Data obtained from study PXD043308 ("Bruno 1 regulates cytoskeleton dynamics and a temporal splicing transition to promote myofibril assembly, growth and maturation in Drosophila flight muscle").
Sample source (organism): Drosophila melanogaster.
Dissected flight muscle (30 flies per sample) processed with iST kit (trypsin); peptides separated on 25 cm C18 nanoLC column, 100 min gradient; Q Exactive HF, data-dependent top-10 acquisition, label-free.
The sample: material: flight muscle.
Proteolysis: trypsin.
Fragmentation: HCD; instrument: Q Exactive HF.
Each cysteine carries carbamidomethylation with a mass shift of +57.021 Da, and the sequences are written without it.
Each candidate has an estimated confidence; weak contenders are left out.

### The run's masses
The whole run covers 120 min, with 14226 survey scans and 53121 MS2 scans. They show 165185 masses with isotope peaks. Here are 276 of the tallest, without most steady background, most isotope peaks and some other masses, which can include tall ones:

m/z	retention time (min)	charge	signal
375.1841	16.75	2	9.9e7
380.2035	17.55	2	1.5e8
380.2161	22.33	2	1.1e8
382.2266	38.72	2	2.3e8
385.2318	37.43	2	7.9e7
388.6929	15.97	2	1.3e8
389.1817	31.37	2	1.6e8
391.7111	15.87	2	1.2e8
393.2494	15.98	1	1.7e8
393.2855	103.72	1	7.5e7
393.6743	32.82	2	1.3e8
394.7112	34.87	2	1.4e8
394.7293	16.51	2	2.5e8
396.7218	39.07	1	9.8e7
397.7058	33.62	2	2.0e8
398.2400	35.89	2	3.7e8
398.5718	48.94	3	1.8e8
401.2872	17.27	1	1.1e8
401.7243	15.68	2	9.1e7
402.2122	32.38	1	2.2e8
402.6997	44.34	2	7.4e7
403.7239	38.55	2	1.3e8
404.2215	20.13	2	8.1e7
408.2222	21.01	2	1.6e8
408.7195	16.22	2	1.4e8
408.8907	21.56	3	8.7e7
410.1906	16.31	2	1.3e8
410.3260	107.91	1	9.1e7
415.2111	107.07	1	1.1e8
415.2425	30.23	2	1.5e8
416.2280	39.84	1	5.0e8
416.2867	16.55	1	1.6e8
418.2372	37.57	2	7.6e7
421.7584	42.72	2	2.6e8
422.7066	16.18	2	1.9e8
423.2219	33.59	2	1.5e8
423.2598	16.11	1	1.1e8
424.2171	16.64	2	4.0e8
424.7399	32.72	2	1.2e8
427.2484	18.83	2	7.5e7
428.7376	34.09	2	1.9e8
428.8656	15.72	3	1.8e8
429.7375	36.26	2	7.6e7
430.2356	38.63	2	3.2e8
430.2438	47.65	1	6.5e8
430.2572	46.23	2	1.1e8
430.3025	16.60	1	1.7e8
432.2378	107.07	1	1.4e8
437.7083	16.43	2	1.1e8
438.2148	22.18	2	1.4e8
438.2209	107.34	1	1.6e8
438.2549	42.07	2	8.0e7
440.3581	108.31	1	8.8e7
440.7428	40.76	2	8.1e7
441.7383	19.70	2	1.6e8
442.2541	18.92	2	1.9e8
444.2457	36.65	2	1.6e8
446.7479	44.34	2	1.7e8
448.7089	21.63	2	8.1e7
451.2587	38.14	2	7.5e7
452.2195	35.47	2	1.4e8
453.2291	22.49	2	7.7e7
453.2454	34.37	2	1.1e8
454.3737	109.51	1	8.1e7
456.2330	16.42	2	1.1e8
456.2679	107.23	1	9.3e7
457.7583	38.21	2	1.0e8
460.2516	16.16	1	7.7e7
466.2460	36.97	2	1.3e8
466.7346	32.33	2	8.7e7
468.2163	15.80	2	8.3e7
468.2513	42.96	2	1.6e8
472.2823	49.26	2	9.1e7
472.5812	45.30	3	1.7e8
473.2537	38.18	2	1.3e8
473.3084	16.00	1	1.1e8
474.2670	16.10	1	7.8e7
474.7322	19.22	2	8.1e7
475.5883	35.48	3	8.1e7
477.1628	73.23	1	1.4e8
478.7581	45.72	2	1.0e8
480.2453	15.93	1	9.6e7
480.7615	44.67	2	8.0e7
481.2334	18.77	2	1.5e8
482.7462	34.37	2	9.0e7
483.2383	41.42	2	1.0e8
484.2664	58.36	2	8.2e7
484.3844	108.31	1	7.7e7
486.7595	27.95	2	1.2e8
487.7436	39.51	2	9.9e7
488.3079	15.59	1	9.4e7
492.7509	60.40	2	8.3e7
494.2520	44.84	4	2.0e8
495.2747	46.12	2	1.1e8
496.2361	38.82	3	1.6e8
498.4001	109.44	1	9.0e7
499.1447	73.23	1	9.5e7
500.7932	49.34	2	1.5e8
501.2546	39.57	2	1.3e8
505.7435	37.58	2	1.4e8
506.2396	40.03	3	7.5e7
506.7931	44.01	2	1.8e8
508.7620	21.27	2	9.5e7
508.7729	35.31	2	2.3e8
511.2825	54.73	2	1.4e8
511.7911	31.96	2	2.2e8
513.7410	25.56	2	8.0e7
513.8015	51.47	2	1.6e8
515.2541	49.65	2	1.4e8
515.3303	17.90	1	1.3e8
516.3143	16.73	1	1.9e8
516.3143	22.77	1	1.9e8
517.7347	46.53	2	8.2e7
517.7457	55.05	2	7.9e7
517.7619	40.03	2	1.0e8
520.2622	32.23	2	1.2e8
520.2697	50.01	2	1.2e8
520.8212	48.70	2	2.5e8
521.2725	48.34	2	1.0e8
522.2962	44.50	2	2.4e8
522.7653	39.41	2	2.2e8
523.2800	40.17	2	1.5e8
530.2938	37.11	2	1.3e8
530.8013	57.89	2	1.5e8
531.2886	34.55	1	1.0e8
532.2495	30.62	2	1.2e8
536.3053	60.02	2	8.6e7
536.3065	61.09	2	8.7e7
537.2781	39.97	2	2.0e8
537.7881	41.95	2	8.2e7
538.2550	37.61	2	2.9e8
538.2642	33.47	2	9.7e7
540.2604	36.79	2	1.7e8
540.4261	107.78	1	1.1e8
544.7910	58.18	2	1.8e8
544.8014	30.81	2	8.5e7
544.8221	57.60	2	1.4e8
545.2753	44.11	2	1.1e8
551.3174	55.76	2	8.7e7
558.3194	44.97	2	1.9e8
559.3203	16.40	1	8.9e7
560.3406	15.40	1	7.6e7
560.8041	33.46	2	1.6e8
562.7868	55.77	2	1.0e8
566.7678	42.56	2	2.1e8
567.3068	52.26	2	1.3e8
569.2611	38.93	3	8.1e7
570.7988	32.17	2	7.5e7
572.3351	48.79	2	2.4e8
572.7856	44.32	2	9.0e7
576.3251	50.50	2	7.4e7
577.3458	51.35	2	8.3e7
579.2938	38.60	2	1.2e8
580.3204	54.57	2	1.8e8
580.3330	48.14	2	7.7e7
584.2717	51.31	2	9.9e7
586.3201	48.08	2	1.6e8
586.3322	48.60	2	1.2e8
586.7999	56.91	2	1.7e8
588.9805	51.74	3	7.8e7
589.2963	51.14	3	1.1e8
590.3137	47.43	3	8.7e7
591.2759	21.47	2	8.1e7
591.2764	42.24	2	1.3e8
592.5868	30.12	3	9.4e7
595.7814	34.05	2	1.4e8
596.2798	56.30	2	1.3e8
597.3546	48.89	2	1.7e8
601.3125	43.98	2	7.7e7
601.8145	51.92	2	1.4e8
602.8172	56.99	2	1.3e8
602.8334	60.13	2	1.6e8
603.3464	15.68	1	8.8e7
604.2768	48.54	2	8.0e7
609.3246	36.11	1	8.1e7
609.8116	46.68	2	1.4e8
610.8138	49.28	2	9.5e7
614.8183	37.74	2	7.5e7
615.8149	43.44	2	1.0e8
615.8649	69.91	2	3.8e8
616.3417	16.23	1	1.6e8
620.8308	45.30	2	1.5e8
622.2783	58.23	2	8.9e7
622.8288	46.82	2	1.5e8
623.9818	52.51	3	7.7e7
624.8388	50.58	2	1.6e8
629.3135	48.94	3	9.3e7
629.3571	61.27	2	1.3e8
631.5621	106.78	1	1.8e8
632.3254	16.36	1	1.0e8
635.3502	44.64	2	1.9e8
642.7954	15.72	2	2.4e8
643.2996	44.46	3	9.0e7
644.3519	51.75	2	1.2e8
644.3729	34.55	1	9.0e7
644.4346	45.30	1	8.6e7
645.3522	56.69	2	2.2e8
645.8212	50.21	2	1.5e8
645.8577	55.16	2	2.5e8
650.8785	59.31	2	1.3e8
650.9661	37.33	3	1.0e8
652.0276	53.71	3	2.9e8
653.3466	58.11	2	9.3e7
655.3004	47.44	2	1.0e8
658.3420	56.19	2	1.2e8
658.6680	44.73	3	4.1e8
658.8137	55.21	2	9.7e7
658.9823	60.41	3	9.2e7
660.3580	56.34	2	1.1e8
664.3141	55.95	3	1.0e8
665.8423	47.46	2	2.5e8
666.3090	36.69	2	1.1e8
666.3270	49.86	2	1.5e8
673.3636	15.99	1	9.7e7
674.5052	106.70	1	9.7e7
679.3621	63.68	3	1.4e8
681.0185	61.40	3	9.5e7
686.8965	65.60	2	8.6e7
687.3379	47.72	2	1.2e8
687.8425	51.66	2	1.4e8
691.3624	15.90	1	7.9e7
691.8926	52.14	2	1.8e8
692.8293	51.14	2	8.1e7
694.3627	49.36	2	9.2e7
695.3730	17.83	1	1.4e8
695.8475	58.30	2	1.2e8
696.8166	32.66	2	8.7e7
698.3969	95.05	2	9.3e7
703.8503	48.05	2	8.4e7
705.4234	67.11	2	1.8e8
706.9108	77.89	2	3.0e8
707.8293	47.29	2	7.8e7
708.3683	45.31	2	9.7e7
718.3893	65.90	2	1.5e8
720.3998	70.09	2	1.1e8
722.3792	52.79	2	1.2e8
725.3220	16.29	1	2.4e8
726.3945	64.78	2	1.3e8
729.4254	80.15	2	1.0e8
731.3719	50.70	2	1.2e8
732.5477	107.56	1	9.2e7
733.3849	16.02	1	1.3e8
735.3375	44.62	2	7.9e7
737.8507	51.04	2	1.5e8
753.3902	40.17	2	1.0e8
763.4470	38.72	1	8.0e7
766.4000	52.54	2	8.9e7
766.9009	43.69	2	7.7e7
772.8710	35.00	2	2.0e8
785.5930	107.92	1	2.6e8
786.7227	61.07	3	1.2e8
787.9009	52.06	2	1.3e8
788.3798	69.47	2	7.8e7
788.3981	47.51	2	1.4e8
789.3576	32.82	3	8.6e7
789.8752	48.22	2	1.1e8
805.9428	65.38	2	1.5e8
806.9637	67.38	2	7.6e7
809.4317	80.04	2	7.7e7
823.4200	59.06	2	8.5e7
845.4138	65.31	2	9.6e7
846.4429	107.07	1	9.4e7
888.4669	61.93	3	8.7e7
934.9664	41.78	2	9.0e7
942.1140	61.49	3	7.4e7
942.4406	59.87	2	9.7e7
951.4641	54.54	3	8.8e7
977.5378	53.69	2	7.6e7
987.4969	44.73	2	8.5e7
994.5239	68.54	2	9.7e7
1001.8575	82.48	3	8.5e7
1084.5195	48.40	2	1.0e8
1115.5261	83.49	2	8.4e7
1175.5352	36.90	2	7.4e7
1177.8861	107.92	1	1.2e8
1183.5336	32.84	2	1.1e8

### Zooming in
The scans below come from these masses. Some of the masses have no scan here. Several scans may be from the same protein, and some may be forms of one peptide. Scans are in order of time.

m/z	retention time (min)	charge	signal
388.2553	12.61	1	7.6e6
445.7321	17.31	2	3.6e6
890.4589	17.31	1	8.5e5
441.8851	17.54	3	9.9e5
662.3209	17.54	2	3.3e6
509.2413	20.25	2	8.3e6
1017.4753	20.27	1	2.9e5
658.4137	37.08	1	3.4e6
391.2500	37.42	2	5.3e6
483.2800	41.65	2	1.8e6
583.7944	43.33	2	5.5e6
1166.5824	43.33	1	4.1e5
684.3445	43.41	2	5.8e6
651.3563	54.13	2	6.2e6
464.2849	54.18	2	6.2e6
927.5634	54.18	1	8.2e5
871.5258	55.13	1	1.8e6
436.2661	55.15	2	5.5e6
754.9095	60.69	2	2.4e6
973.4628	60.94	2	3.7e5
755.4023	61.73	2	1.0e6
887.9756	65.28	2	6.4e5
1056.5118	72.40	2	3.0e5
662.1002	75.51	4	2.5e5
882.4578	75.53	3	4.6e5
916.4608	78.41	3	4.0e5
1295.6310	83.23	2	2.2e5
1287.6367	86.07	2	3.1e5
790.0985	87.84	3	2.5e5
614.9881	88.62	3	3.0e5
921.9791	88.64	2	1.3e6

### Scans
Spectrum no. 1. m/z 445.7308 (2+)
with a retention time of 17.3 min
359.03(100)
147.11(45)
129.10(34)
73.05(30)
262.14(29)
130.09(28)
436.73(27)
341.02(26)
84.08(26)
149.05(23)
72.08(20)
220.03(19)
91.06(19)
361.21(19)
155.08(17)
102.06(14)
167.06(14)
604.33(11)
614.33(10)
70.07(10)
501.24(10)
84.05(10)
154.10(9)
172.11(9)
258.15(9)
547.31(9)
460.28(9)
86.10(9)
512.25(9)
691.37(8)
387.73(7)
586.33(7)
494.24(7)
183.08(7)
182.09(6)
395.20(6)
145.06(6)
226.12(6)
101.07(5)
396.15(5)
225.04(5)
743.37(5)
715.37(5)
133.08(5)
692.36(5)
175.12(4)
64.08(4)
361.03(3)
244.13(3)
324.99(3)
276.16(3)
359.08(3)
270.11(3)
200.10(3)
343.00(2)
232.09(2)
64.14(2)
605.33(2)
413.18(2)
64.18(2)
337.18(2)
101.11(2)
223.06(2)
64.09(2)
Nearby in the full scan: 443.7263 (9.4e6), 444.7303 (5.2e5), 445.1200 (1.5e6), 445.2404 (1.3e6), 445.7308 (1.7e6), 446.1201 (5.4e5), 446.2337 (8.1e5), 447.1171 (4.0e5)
Ranked matches:
  QASGSVVDK (confidence 99%)
Source protein: Heat shock protein 75 kDa, mitochondrial (Trap1, A1Z6L9)
Peak labels: 72.08 imm(V), 84.05 imm(Q-NH3), 84.08 imm(K-NH3), 101.07 a(1), 101.11 imm(K), 129.10 y(1)-H2O, 130.09 y(1)-NH3, 147.11 y(1), 172.11 a(2), 182.09 b(2)-H2O, 183.08 b(2)-NH3, 200.10 b(2), 232.09 internal-SGS, 244.13 y(2)-H2O, 262.14 y(2), 270.11 b(3)-NH3, 337.18 y(7)-H2O^2, 361.21 y(3), 413.18 b(5)-H2O, 436.73 precursor-H2O^2, 460.28 y(4), 512.25 b(6)-H2O, 547.31 y(5), 604.33 y(6), 691.37 y(7)

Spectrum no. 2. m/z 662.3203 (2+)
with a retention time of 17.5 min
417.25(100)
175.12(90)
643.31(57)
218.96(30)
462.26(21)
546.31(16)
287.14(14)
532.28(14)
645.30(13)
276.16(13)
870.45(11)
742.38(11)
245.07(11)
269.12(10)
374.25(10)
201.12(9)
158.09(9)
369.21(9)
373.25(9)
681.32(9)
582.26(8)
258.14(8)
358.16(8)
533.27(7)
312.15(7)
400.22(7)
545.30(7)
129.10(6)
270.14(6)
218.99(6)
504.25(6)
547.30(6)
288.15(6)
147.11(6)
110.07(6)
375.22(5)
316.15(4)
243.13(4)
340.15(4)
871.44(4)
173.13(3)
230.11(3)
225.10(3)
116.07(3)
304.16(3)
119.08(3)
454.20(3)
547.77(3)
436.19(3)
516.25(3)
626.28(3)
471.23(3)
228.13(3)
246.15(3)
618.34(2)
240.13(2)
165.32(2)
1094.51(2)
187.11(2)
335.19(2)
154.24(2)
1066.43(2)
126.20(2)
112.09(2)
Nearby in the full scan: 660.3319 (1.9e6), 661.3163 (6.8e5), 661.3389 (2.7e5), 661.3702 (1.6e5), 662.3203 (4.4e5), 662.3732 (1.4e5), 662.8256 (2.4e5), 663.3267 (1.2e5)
Ranked matches:
  TQSHQVPEQNR (confidence 90%)
Source protein: Heat shock protein 75 kDa, mitochondrial (Trap1, A1Z6L9)
Peak labels: 110.07 imm(H), 112.09 imm(R-NH3), 158.09 y(1)-NH3, 175.12 y(1), 230.11 b(2), 436.19 b(4)-H2O, 454.20 b(4), 504.25 y(8)^2, 547.77 y(9)^2, 582.26 b(5), 626.28 y(5)-NH3, 643.31 y(5), 681.32 b(6), 742.38 y(6), 870.45 y(7), 1094.51 y(9)

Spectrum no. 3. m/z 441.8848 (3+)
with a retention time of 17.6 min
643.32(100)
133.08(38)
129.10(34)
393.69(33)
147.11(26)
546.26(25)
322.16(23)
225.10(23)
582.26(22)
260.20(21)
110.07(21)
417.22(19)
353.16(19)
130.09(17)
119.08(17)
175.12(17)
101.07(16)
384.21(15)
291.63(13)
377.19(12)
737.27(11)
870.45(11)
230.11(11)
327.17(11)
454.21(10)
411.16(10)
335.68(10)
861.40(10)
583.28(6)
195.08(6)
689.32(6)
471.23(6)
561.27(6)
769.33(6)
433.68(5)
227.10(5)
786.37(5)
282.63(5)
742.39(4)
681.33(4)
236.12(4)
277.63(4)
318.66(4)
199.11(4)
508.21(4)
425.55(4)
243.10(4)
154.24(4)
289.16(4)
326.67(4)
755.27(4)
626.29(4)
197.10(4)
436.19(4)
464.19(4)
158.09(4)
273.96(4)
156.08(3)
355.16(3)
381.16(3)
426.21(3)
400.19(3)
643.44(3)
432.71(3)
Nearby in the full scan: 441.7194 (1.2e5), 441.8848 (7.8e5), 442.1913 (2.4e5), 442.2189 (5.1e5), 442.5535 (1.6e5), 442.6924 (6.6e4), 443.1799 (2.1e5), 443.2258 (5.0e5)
Same neutral mass as scan 2, at another charge and at about the same time. The peaks in common include scan 2's b(2), b(4), b(5), b(6), y(1), y(5), y(6) and y(7).
Ranked matches:
  TQSHQVPEQNR (confidence 99%)
Source protein: Heat shock protein 75 kDa, mitochondrial (Trap1, A1Z6L9)
Peak labels: 101.07 imm(Q), 110.07 imm(H), 158.09 y(1)-NH3, 175.12 y(1), 197.10 internal-SH-CO, 199.11 internal-PE-CO, 225.10 internal-SH, 227.10 internal-PE, 230.11 b(2), 282.63 b(5)-H2O^2, 289.16 y(2), 291.63 b(5)^2, 322.16 y(5)^2, 353.16 internal-QSH, 355.16 internal-PEQ, 400.19 y(3)-NH3, 417.22 y(3), 426.21 a(4), 436.19 b(4)-H2O, 454.21 b(4), 546.26 y(4), 582.26 b(5), 626.29 y(5)-NH3, 643.32 y(5), 681.33 b(6), 742.39 y(6), 870.45 y(7)

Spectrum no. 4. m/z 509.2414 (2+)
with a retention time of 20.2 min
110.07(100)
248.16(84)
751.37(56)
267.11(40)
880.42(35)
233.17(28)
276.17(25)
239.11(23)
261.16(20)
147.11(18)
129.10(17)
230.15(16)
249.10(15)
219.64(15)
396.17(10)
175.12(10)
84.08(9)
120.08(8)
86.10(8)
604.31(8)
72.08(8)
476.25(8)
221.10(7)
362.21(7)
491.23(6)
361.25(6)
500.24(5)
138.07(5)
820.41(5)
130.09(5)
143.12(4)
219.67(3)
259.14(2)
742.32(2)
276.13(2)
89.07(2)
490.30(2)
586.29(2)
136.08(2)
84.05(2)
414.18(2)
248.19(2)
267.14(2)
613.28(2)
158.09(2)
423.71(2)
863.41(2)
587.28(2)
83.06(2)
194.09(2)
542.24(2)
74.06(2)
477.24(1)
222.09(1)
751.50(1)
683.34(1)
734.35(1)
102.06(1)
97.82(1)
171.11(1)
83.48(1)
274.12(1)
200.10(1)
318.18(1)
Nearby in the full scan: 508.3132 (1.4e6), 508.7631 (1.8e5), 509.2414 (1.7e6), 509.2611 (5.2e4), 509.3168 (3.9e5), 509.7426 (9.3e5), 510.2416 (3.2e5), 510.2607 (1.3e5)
Ranked matches:
  HEFQAETR (confidence 99%)
Source protein: Heat shock protein 75 kDa, mitochondrial (Trap1, A1Z6L9)
Peak labels: 74.06 imm(T), 84.05 imm(E-H2O), 102.06 imm(E), 110.07 imm(H), 120.08 imm(F), 158.09 y(1)-NH3, 175.12 y(1), 200.10 internal-QA, 239.11 a(2), 249.10 b(2)-H2O, 259.14 y(2)-NH3, 267.11 b(2), 276.13 internal-FQ, 276.17 y(2), 396.17 b(3)-H2O, 414.18 b(3), 476.25 y(4), 500.24 precursor-H2O^2, 542.24 b(4), 586.29 y(5)-H2O, 587.28 y(5)-NH3, 604.31 y(5), 734.35 y(6)-NH3, 742.32 b(6), 751.37 y(6), 880.42 y(7)

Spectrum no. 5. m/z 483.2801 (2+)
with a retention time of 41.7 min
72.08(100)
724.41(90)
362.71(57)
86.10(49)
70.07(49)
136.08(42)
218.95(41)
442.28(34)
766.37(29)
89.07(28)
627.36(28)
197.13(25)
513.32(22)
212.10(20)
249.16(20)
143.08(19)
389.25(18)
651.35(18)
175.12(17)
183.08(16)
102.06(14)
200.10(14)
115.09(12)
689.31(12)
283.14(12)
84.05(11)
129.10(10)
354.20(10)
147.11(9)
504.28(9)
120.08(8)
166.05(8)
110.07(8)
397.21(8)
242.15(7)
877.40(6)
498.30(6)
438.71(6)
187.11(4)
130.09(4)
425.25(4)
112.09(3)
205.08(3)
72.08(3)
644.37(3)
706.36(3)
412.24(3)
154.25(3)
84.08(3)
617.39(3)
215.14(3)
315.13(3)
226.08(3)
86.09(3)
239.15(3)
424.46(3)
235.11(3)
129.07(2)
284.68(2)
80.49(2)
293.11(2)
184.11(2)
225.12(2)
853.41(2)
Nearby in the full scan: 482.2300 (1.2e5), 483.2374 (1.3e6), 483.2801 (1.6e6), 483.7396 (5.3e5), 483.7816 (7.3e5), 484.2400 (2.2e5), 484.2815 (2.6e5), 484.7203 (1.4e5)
Ranked matches:
  AAVPNAPGLR (confidence 99%)
Source protein: Heat shock protein 75 kDa, mitochondrial (Trap1, A1Z6L9)
Peak labels: 70.07 imm(P), 72.08 imm(V), 86.10 imm(L/I), 112.09 imm(R-NH3), 115.09 a(2), 143.08 b(2), 175.12 y(1), 184.11 internal-PN-CO, 197.13 internal-VP, 212.10 internal-PN, 242.15 b(3), 283.14 internal-PNA, 354.20 y(7)-NH3^2, 362.71 y(7)^2, 412.24 y(8)^2, 425.25 y(4)-NH3, 442.28 y(4), 513.32 y(5), 627.36 y(6), 724.41 y(7)
Probably co-isolated: AQDFDTLR (2+, m/z 483.24): 200.10 b(2), 389.25 y(3), 504.28 y(4), 651.35 y(5), 766.37 y(6)

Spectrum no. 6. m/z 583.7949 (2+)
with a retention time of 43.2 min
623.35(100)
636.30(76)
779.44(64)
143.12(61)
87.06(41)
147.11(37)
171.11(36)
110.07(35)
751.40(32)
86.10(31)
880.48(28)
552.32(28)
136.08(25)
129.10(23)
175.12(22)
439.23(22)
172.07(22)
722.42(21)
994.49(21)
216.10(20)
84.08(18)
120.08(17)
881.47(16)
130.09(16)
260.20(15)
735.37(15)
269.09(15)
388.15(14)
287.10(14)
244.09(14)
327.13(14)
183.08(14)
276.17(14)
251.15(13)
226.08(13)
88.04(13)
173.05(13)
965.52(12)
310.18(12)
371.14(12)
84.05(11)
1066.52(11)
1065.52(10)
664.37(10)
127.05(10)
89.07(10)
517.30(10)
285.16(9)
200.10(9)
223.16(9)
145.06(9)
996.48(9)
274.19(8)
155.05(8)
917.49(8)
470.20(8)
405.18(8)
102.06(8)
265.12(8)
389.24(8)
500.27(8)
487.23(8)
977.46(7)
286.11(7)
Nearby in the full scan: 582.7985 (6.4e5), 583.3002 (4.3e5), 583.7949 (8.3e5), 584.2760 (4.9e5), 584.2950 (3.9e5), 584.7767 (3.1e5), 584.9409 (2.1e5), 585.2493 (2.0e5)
Ranked matches:
  DGNTGVALYTR (confidence 99%)
Source protein: Heat shock protein 75 kDa, mitochondrial (Trap1, A1Z6L9)
Peak labels: 86.10 imm(L/I), 87.06 imm(N), 88.04 a(1), 136.08 imm(Y), 145.06 a(2), 155.05 b(2)-H2O, 173.05 b(2), 175.12 y(1), 269.09 b(3)-H2O, 276.17 y(2), 287.10 b(3), 439.23 y(3), 552.32 y(4), 623.35 y(5), 722.42 y(6), 779.44 y(7)

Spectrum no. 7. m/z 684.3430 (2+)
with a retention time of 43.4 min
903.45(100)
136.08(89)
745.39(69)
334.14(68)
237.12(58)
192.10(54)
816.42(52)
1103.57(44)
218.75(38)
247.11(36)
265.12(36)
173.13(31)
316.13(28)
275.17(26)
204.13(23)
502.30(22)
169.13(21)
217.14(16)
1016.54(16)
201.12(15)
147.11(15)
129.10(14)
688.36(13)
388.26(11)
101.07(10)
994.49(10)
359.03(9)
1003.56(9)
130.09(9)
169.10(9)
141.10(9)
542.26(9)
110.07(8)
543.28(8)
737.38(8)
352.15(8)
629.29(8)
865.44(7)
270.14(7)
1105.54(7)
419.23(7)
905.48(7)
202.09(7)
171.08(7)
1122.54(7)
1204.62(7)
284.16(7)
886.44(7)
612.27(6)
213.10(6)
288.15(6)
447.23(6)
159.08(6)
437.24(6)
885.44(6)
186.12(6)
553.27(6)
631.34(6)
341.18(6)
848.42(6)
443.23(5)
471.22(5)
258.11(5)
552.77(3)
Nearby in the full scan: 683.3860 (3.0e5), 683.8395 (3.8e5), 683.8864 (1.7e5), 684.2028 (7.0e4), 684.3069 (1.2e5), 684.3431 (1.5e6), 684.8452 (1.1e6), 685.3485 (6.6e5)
Ranked matches:
  YTSLSAGGENLAGK (confidence 99%)
Source protein: Heat shock protein 75 kDa, mitochondrial (Trap1, A1Z6L9)
Peak labels: 129.10 y(1)-H2O, 130.09 y(1)-NH3, 136.08 imm(Y), 147.11 y(1), 159.08 internal-SA, 173.13 internal-SL-CO, 186.12 y(2)-H2O, 201.12 internal-SL, 204.13 y(2), 237.12 a(2), 247.11 b(2)-H2O, 265.12 b(2), 270.14 internal-SLS-H2O, 275.17 y(3), 288.15 internal-SLS, 334.14 b(3)-H2O, 352.15 b(3), 388.26 y(4), 443.23 y(10)-H2O^2, 447.23 b(4)-H2O, 502.30 y(5), 543.28 y(12)-H2O^2, 631.34 y(6), 688.36 y(7), 745.39 y(8), 816.42 y(9), 885.44 y(10)-H2O, 903.45 y(10), 1016.54 y(11), 1103.57 y(12), 1204.62 y(13)

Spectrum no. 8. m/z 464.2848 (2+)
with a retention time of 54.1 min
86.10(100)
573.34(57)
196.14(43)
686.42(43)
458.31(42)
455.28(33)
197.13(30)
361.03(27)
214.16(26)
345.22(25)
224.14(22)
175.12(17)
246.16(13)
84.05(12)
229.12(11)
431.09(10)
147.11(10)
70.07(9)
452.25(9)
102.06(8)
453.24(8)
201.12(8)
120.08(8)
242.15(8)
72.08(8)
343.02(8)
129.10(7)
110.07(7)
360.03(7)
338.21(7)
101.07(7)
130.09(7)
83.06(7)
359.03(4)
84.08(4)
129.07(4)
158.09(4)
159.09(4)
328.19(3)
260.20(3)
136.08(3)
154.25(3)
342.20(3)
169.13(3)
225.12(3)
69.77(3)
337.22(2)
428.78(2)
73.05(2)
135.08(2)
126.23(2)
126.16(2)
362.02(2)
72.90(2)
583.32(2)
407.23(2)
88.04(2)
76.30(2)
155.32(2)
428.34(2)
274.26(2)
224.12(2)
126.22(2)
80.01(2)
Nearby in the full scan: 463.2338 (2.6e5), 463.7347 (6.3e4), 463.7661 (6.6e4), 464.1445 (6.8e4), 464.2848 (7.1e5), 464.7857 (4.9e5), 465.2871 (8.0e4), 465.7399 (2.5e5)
Ranked matches:
  QLLDIVAR (confidence 99%)
Source protein: Heat shock protein 75 kDa, mitochondrial (Trap1, A1Z6L9)
Peak labels: 72.08 imm(V), 84.05 imm(Q-NH3), 86.10 imm(L/I), 88.04 imm(D), 101.07 a(1), 158.09 y(1)-NH3, 175.12 y(1), 201.12 internal-LD-CO, 214.16 a(2), 224.14 b(2)-H2O, 225.12 b(2)-NH3, 229.12 internal-LD, 242.15 b(2), 246.16 y(2), 337.22 b(3)-H2O, 338.21 b(3)-NH3, 342.20 internal-LLD, 345.22 y(3), 452.25 b(4)-H2O, 453.24 b(4)-NH3, 455.28 precursor-H2O^2, 458.31 y(4), 573.34 y(5), 686.42 y(6)

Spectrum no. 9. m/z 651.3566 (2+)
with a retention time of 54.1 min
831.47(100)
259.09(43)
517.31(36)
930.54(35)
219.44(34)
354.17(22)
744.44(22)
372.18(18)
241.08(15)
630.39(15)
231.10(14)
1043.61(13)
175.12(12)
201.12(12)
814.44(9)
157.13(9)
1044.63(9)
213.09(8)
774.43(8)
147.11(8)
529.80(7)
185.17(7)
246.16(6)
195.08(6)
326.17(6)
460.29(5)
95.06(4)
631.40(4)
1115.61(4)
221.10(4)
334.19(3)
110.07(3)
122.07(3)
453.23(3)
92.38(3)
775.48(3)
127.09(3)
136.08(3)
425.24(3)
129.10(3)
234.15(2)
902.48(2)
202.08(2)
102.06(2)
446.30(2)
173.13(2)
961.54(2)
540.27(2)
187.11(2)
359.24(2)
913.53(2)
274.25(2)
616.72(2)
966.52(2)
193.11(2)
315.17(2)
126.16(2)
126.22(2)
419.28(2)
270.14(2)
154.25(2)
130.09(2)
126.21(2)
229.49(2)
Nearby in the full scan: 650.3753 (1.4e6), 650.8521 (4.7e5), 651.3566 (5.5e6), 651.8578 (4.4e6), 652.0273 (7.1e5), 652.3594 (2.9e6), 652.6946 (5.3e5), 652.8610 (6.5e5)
Ranked matches:
  EELVSNLGTIAR (confidence 99%)
Source protein: Heat shock protein 75 kDa, mitochondrial (Trap1, A1Z6L9)
Peak labels: 102.06 a(1), 175.12 y(1), 187.11 internal-VS, 202.08 internal-SN, 231.10 a(2), 241.08 b(2)-H2O, 246.16 y(2), 259.09 b(2), 315.17 internal-SNL, 354.17 b(3)-H2O, 372.18 b(3), 453.23 b(4)-H2O, 460.29 y(4), 517.31 y(5), 630.39 y(6), 744.44 y(7), 814.44 y(8)-NH3, 831.47 y(8), 930.54 y(9), 1043.61 y(10)

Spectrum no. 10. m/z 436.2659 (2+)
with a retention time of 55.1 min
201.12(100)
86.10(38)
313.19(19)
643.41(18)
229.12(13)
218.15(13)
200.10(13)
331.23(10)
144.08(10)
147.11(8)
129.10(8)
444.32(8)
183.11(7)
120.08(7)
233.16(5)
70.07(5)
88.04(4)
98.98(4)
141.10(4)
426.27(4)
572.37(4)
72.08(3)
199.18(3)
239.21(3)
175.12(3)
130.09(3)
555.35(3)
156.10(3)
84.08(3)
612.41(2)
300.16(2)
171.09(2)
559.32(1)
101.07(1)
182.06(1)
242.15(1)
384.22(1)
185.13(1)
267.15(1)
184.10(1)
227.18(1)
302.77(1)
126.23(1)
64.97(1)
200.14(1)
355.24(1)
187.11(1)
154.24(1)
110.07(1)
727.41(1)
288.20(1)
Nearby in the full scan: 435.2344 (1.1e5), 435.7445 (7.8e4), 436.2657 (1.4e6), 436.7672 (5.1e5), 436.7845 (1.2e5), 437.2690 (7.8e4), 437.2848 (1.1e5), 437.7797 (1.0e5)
Ranked matches:
  DLAQLIAK (confidence 99%)
Source protein: Heat shock protein 75 kDa, mitochondrial (Trap1, A1Z6L9)
Peak labels: 84.08 imm(K-NH3), 86.10 imm(L/I), 88.04 a(1), 101.07 imm(Q), 129.10 y(1)-H2O, 130.09 y(1)-NH3, 147.11 y(1), 185.13 internal-LA, 199.18 internal-LI-CO, 200.10 internal-AQ, 200.14 y(2)-H2O, 201.12 a(2), 218.15 y(2), 227.18 internal-LI, 229.12 b(2), 242.15 internal-QL, 300.16 b(3), 313.19 internal-LAQ, 331.23 y(3), 426.27 internal-LAQL, 444.32 y(4), 555.35 y(5)-NH3, 572.37 y(5), 643.41 y(6)

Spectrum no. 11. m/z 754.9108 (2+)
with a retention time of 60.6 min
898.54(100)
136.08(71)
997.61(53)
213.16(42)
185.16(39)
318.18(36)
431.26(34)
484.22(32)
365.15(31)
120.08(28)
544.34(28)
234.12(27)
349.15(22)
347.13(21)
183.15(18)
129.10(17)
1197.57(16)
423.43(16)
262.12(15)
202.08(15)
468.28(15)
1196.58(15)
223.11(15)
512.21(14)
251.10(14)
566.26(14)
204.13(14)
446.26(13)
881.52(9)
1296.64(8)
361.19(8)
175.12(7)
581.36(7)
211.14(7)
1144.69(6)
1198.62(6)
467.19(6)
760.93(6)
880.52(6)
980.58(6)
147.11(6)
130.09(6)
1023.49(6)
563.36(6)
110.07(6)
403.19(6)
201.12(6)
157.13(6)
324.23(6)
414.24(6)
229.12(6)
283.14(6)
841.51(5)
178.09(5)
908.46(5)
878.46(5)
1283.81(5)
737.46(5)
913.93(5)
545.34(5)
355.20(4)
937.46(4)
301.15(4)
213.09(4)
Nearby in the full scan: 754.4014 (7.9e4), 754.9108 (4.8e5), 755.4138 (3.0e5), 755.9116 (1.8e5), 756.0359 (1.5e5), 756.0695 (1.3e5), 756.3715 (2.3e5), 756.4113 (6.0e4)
Ranked matches:
  YSNFVGSPILLNGK (confidence 99%)
Source protein: Heat shock protein 75 kDa, mitochondrial (Trap1, A1Z6L9)
Peak labels: 120.08 imm(F), 129.10 y(1)-H2O, 130.09 y(1)-NH3, 136.08 imm(Y), 147.11 y(1), 183.15 internal-PI-CO, 202.08 internal-SN, 204.13 y(2), 211.14 internal-PI, 223.11 a(2), 234.12 internal-NF-CO, 251.10 b(2), 262.12 internal-NF, 301.15 y(3)-NH3, 318.18 y(3), 324.23 internal-PIL, 347.13 b(3)-H2O, 349.15 internal-SNF, 355.20 internal-GSPI, 361.19 internal-NFV, 365.15 b(3), 414.24 y(4)-NH3, 431.26 y(4), 484.22 a(4), 512.21 b(4), 544.34 y(5), 737.46 y(7)-NH3, 841.51 y(8), 880.52 y(9)-H2O, 881.52 y(9)-NH3, 898.54 y(9), 980.58 y(10)-NH3, 997.61 y(10)

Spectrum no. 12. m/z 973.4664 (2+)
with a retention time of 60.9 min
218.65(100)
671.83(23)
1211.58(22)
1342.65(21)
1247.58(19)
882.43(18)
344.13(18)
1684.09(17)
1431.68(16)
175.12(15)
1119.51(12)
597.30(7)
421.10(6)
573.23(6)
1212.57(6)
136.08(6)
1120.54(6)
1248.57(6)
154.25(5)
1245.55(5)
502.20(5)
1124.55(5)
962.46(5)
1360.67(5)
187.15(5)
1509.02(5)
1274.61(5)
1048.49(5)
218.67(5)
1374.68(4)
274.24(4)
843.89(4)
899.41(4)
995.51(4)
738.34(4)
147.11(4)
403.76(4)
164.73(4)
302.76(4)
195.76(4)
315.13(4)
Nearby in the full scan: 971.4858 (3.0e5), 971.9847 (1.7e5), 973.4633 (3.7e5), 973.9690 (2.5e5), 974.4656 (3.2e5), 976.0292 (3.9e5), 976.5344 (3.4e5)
Ranked matches:
  DALNTGYSELGEVTYTGR (confidence 90%)
Source protein: LD46221p (Dmel\CG10916, Q7K1R6)
Peak labels: 136.08 imm(Y), 175.12 y(1), 597.30 y(5), 882.43 y(8), 995.51 y(9), 1124.55 y(10), 1211.58 y(11), 1374.68 y(12), 1431.68 y(13)

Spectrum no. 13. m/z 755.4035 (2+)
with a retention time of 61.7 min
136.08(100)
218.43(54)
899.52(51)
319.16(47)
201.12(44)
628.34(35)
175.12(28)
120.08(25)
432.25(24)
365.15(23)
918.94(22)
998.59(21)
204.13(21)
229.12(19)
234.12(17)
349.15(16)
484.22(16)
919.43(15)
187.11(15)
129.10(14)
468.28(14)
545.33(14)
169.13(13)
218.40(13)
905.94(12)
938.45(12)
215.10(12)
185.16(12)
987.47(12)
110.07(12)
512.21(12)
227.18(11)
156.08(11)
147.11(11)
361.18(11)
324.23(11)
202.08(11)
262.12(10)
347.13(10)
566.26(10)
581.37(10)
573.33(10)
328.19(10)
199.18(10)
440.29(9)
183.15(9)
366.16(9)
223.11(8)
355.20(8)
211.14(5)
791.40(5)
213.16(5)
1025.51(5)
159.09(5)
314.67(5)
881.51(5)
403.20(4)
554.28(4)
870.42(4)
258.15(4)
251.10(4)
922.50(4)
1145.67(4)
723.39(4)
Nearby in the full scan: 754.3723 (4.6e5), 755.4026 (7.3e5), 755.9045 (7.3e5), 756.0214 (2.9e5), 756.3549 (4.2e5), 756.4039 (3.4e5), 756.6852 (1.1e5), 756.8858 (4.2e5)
Against scan 11, the neutral mass is about 0.99 Da heavier. Recurring here: scan 11's b(2), b(3), b(4), y(1) and y(2). Shifted by that mass: that scan's y(3) to 319.16, y(4) to 432.25, y(5) to 545.33, y(9) to 899.52, y(10) to 998.59.
Ranked matches:
  YSNFVGSPILLN[+0.9840]GK (confidence 99%)
Source protein: Heat shock protein 75 kDa, mitochondrial (Trap1, A1Z6L9)
Peak labels: 120.08 imm(F), 129.10 y(1)-H2O, 136.08 imm(Y), 147.11 y(1), 183.15 internal-PI-CO, 187.11 y(2)-NH3, 199.18 internal-IL-CO, 201.12 internal-LN[+0.9840]-CO, 202.08 internal-SN, 204.13 y(2), 211.14 internal-PI, 223.11 a(2), 227.18 internal-IL, 229.12 internal-LN[+0.9840], 234.12 internal-NF-CO, 251.10 b(2), 262.12 internal-NF, 319.16 y(3), 324.23 internal-PIL, 347.13 b(3)-H2O, 349.15 internal-SNF, 355.20 internal-GSPI, 365.15 b(3), 432.25 y(4), 484.22 a(4), 512.21 b(4), 545.33 y(5), 573.33 y(11)^2, 881.51 y(9)-H2O, 899.52 y(9), 998.59 y(10), 1145.67 y(11)

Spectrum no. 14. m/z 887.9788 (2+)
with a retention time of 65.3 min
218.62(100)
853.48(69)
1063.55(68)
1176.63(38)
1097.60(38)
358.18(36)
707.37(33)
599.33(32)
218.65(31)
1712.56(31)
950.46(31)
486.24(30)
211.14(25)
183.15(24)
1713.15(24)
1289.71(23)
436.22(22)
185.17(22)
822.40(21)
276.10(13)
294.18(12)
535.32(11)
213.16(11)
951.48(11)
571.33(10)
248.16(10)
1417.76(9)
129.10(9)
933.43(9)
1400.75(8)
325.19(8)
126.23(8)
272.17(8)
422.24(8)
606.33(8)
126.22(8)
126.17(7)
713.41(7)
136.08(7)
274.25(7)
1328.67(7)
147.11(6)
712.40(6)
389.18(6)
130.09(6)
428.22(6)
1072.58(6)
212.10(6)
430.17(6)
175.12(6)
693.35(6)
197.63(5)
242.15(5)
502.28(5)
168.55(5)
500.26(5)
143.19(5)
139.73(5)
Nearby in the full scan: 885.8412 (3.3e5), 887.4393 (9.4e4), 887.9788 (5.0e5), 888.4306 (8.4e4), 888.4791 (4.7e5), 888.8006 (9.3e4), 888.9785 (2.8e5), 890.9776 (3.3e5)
Ranked matches:
  PLM[+15.9949]QLIIQDTGIGMTK (confidence 99%)
Source protein: Heat shock protein 75 kDa, mitochondrial (Trap1, A1Z6L9)
Peak labels: 129.10 y(1)-H2O, 130.09 y(1)-NH3, 147.11 y(1), 183.15 a(2), 211.14 b(2), 242.15 internal-QL, 248.16 y(2), 276.10 internal-M[+15.9949]Q, 294.18 b(3)-CH4SO, 358.18 b(3), 389.18 internal-LM[+15.9949]Q, 436.22 y(4), 486.24 b(4), 535.32 b(5)-CH4SO, 571.33 a(5), 599.33 b(5), 606.33 y(6), 707.37 y(7), 712.40 b(6), 822.40 y(8), 933.43 y(9)-NH3, 950.46 y(9), 1063.55 y(10), 1176.63 y(11), 1289.71 y(12), 1400.75 y(13)-NH3, 1417.76 y(13)

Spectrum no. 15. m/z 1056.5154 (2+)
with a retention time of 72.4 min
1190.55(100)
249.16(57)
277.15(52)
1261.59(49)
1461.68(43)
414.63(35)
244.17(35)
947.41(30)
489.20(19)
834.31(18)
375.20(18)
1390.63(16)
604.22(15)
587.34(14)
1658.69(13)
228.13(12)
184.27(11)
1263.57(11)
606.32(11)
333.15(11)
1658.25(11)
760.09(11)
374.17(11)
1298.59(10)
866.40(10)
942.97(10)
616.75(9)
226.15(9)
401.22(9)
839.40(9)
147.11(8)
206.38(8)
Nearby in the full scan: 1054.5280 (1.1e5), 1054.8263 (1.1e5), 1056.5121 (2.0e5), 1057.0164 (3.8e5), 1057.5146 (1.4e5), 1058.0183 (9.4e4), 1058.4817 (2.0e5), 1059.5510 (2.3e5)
Ranked matches:
  LYLNFAEAPEFDDTELPK (confidence 90%)
Source protein: LD46221p (Dmel\CG10916, Q7K1R6)
Peak labels: 147.11 y(1), 226.15 y(2)-H2O, 228.13 internal-LN, 244.17 y(2), 249.16 a(2), 277.15 b(2), 333.15 internal-NFA, 374.17 internal-PEF, 375.20 internal-LNF, 489.20 internal-PEFD, 587.34 y(5), 604.22 internal-PEFDD, 1190.55 y(10), 1261.59 y(11), 1390.63 y(12), 1461.68 y(13)

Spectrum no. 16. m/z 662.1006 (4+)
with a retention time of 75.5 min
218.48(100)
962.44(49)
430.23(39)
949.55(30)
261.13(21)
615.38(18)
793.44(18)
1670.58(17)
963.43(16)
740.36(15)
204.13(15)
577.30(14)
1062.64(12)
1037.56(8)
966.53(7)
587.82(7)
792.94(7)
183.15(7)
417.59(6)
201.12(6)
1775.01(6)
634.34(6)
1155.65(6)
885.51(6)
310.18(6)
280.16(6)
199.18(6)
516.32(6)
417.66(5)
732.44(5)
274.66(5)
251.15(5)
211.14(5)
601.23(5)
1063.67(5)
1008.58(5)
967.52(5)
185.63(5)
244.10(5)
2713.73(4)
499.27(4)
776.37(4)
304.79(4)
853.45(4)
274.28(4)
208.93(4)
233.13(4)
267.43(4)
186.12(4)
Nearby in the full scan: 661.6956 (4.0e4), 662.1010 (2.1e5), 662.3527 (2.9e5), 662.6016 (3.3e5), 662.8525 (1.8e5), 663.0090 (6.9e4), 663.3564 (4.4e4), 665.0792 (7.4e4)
Ranked matches:
  FTLHYNADVPLSIHALLYFPEGK (confidence 99%)
Source protein: Heat shock protein 75 kDa, mitochondrial (Trap1, A1Z6L9)
Peak labels: 186.12 y(2)-H2O, 204.13 y(2), 430.23 y(4), 499.27 b(4), 577.30 y(5), 587.82 y(10)^2, 740.36 y(6), 776.37 b(6), 792.94 y(14)^2, 853.45 y(7), 962.44 b(8), 966.53 y(8), 1037.56 y(9)

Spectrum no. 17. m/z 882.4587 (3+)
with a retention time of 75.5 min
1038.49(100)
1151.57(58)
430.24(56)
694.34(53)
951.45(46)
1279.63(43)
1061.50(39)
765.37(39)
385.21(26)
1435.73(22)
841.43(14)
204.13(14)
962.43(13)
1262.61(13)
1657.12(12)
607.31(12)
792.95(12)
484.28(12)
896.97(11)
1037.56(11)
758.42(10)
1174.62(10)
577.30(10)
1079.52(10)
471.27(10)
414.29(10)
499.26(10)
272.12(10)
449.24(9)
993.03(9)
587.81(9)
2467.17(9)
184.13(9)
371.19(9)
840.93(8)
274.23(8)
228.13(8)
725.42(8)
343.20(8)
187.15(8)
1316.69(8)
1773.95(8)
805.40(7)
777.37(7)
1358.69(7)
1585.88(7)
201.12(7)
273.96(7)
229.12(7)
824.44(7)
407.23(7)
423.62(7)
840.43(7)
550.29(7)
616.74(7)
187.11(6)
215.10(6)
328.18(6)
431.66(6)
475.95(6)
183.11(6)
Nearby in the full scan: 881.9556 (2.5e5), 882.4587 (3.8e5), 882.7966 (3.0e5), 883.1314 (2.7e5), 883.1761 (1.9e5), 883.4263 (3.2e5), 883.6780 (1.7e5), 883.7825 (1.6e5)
The same neutral mass as scan 16, in a different charge state and at about the same time. Shared peaks include scan 16's b(4), b(8), y(2), y(4), y(5), y(9), y(10)^2 and y(14)^2.
Ranked matches:
  FTLHYNADVPLSIHALLYFPEGK (confidence 90%)
Source protein: Heat shock protein 75 kDa, mitochondrial (Trap1, A1Z6L9)
Peak labels: 187.11 y(2)-NH3, 204.13 y(2), 430.24 y(4), 471.27 a(4), 499.26 b(4), 577.30 y(5), 587.81 y(10)^2, 792.95 y(14)^2, 840.43 b(15)^2, 840.93 b(15)^2 M+1, 841.43 b(15)^2 M+2, 896.97 b(16)^2, 962.43 b(8), 1037.56 y(9), 1061.50 b(9), 1174.62 y(10), 1358.69 b(12)

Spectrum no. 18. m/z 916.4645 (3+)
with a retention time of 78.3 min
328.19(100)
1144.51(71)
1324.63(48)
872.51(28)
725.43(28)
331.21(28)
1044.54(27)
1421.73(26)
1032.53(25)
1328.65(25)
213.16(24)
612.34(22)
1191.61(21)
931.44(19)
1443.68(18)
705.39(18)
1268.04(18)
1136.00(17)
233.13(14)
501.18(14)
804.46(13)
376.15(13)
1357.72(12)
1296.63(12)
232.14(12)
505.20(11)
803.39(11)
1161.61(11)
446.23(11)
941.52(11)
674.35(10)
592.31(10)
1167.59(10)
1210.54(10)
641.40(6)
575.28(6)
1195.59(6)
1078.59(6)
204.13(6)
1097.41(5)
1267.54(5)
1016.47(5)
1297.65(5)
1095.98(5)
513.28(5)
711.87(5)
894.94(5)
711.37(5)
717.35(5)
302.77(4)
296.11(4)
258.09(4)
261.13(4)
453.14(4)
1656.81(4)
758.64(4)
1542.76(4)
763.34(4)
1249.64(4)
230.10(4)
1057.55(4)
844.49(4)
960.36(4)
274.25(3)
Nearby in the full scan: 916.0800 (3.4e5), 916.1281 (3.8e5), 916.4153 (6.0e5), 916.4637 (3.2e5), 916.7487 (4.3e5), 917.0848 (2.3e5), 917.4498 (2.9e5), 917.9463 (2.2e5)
Ranked matches:
  RNELVLFCYEPYDELVLM[+15.9949]QLGK isolated at M+2 (confidence 99%)
Source protein: Heat shock protein 75 kDa, mitochondrial (Trap1, A1Z6L9)
Peak labels: 204.13 y(2), 376.15 internal-PYD, 453.14 internal-CYE, 513.28 b(4), 575.28 y(5)-NH3, 592.31 y(5), 612.34 b(5), 641.40 y(6)-CH4SO, 705.39 y(6), 711.37 y(12)^2, 711.87 y(12)^2 M+1, 717.35 internal-PYDELV, 725.43 b(6), 804.46 y(7), 872.51 b(7), 1032.53 b(8), 1161.61 y(10), 1167.59 a(9), 1195.59 b(9), 1324.63 b(10), 1421.73 y(12)

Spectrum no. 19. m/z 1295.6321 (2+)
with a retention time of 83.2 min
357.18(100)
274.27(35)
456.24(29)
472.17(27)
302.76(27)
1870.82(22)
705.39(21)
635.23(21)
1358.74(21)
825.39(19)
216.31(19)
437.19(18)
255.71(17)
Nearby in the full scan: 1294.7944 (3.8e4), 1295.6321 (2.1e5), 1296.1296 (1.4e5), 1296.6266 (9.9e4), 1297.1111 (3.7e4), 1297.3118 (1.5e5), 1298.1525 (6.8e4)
Ranked matches:
  NELVLFCYEPYDELVLM[+15.9949]QLGK isolated at M+1 (confidence 60%)
Source protein: Heat shock protein 75 kDa, mitochondrial (Trap1, A1Z6L9), if the peptide is right
Peak labels: 357.18 b(3), 456.24 b(4), 705.39 y(6)

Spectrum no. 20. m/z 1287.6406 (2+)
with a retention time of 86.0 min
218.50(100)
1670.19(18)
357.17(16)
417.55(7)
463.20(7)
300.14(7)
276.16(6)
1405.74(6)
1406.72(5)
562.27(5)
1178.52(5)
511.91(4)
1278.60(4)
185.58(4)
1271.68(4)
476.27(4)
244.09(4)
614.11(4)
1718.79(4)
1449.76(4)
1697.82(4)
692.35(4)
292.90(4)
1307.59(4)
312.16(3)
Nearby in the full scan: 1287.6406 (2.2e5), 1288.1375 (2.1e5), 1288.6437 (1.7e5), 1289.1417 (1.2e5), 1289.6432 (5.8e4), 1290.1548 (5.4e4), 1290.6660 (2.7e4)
Ranked matches:
  NELVLFCYEPYDELVLMQLGK isolated at M+1 (confidence 60%)
Source protein: Heat shock protein 75 kDa, mitochondrial (Trap1, A1Z6L9), if the peptide is right
Peak labels: 244.09 b(2), 357.17 b(3), 1278.60 precursor-NH3^2, 1405.74 y(12), 1697.82 y(14)

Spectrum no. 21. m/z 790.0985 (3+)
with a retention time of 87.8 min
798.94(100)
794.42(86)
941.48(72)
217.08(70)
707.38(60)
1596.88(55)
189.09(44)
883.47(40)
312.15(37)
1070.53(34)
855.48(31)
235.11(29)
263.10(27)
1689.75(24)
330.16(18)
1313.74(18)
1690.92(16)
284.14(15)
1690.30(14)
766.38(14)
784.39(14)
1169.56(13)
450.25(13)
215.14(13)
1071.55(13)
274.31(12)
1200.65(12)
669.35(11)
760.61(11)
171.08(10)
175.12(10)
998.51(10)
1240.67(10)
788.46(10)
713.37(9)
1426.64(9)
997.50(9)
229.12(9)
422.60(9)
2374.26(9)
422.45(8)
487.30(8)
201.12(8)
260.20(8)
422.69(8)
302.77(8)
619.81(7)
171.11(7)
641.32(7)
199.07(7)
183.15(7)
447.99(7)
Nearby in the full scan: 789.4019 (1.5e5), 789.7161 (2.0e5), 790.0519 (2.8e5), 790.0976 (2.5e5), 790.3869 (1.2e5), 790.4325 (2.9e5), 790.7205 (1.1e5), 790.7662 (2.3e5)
Ranked matches:
  SELDTLIPWLEEELRGQVIK (confidence 90%)
Source protein: Heat shock protein 75 kDa, mitochondrial (Trap1, A1Z6L9)
Peak labels: 189.09 a(2), 199.07 b(2)-H2O, 201.12 internal-LD-CO, 215.14 internal-TL, 217.08 b(2), 229.12 internal-LD, 260.20 y(2), 284.14 internal-PW, 312.15 b(3)-H2O, 330.16 b(3), 798.94 y(13)^2, 855.48 y(14)^2, 941.48 b(16)^2, 1200.65 y(10), 1313.74 y(11), 1596.88 y(13)
Probably co-isolated: DFVLHTAVNDGQEFSGSIFQR (3+, m/z 789.72): 175.12 y(1), 263.10 b(2), 450.25 y(3), 707.38 y(6), 784.39 b(7), 883.47 b(8), 997.50 b(9), 1070.53 y(9), 1169.56 b(11)

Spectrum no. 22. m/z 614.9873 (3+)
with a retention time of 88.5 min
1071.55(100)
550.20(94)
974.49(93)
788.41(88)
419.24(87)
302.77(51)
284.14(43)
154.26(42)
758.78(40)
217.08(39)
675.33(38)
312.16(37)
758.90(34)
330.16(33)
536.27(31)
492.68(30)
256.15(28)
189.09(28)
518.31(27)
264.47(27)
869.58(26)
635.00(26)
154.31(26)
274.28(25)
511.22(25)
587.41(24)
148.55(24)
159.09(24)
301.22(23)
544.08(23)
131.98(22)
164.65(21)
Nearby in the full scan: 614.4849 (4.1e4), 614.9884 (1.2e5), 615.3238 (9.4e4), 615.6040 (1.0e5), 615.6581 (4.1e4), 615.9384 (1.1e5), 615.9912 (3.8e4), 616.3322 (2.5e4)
Against scan 21, this peptide measures about 525.33 Da lighter. The peaks in common include that scan's b(2) and b(3). Moved by the same mass, divided by the ion's charge: scan 21's y(10) to 675.33 (y(5) here), y(11) to 788.41 (y(6) here), y(13) to 1071.55 (y(8) here), y(13)^2 to 536.27 (y(8)^2 here).
Ranked matches:
  SELDTLIPWLEEELR (confidence 90%)
Source protein: Heat shock protein 75 kDa, mitochondrial (Trap1, A1Z6L9)
Peak labels: 159.09 imm(W), 189.09 a(2), 217.08 b(2), 312.16 b(3)-H2O, 330.16 b(3), 536.27 y(8)^2, 675.33 y(5), 788.41 y(6), 974.49 y(7), 1071.55 y(8)

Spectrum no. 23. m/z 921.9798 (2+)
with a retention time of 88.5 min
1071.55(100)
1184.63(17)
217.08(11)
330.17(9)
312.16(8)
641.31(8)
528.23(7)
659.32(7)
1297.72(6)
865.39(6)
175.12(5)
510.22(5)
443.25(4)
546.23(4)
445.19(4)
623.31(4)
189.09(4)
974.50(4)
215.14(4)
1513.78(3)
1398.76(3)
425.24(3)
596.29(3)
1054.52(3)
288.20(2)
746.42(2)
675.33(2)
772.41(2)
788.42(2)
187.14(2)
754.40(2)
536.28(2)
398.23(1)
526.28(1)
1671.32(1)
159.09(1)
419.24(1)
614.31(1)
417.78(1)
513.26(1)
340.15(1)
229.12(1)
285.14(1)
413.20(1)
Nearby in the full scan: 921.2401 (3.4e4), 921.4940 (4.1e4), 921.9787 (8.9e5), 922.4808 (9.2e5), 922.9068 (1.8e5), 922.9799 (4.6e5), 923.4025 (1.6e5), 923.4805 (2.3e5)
Same neutral mass as scan 22, at another charge and at about the same time. Recurring here: scan 22's b(2), b(3), y(5), y(6), y(7), y(8) and y(8)^2.
Ranked matches:
  SELDTLIPWLEEELR (confidence 99%)
Source protein: Heat shock protein 75 kDa, mitochondrial (Trap1, A1Z6L9)
Peak labels: 159.09 imm(W), 175.12 y(1), 187.14 internal-TL-CO, 189.09 a(2), 215.14 internal-TL, 217.08 b(2), 229.12 internal-LD, 288.20 y(2), 312.16 b(3)-H2O, 330.17 b(3), 443.25 internal-LDTL, 445.19 b(4), 528.23 b(5)-H2O, 536.28 y(8)^2, 641.31 b(6)-H2O, 659.32 b(6), 675.33 y(5), 754.40 b(7)-H2O, 772.41 b(7), 788.42 y(6), 974.50 y(7), 1054.52 y(8)-NH3, 1071.55 y(8), 1184.63 y(9), 1297.72 y(10), 1398.76 y(11), 1513.78 y(12)

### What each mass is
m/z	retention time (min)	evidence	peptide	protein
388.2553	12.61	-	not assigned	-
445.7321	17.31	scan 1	QASGSVVDK	Trap1
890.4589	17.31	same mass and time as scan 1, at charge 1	QASGSVVDK	Trap1
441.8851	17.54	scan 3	TQSHQVPEQNR	Trap1
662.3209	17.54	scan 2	TQSHQVPEQNR	Trap1
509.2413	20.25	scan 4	HEFQAETR	Trap1
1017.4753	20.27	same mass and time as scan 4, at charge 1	HEFQAETR	Trap1
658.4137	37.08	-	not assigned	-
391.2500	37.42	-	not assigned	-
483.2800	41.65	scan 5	AAVPNAPGLR	Trap1
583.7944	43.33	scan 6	DGNTGVALYTR	Trap1
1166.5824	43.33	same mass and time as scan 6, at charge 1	DGNTGVALYTR	Trap1
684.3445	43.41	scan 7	YTSLSAGGENLAGK	Trap1
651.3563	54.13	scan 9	EELVSNLGTIAR	Trap1
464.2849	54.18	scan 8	QLLDIVAR	Trap1
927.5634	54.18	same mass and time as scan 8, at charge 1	QLLDIVAR	Trap1
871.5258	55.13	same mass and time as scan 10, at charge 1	DLAQLIAK	Trap1
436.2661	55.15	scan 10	DLAQLIAK	Trap1
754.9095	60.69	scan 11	YSNFVGSPILLNGK	Trap1
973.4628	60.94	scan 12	DALNTGYSELGEVTYTGR	LD46221p (Q7K1R6)
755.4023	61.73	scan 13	YSNFVGSPILLN[+0.9840]GK	Trap1
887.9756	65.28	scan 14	PLM[+15.9949]QLIIQDTGIGMTK	Trap1
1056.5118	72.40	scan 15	LYLNFAEAPEFDDTELPK	LD46221p (Q7K1R6)
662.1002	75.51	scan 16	FTLHYNADVPLSIHALLYFPEGK	Trap1
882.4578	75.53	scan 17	FTLHYNADVPLSIHALLYFPEGK	Trap1
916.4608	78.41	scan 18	RNELVLFCYEPYDELVLM[+15.9949]QLGK isolated at M+2	Trap1
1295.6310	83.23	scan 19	NELVLFCYEPYDELVLM[+15.9949]QLGK isolated at M+1 (uncertain)	Trap1, if the peptide is right
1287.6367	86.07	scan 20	NELVLFCYEPYDELVLMQLGK isolated at M+1 (uncertain)	Trap1, if the peptide is right
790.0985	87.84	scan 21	SELDTLIPWLEEELRGQVIK	Trap1
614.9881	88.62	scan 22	SELDTLIPWLEEELR	Trap1
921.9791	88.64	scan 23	SELDTLIPWLEEELR	Trap1

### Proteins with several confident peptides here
- Scans 1, 2, 3, 4, 5, 6, 7, 8, 9, 10, 11, 13, 14, 16, 17, 18, 21, 22 and 23: 15 peptides of Heat shock protein 75 kDa, mitochondrial (Trap1, A1Z6L9). These scans cover residues 57-81, 107-120, 133-160, 209-218, 265-278, 315-337, 346-356, 509-530, 564-583, 611-621 and 650-657 of its 691 residues. Scans 19 and 20 may belong here too.
- Scans 12 and 15: 2 peptides of LD46221p (Dmel\CG10916, Q7K1R6). These scans cover residues 85-102 and 200-217 of its 263 residues.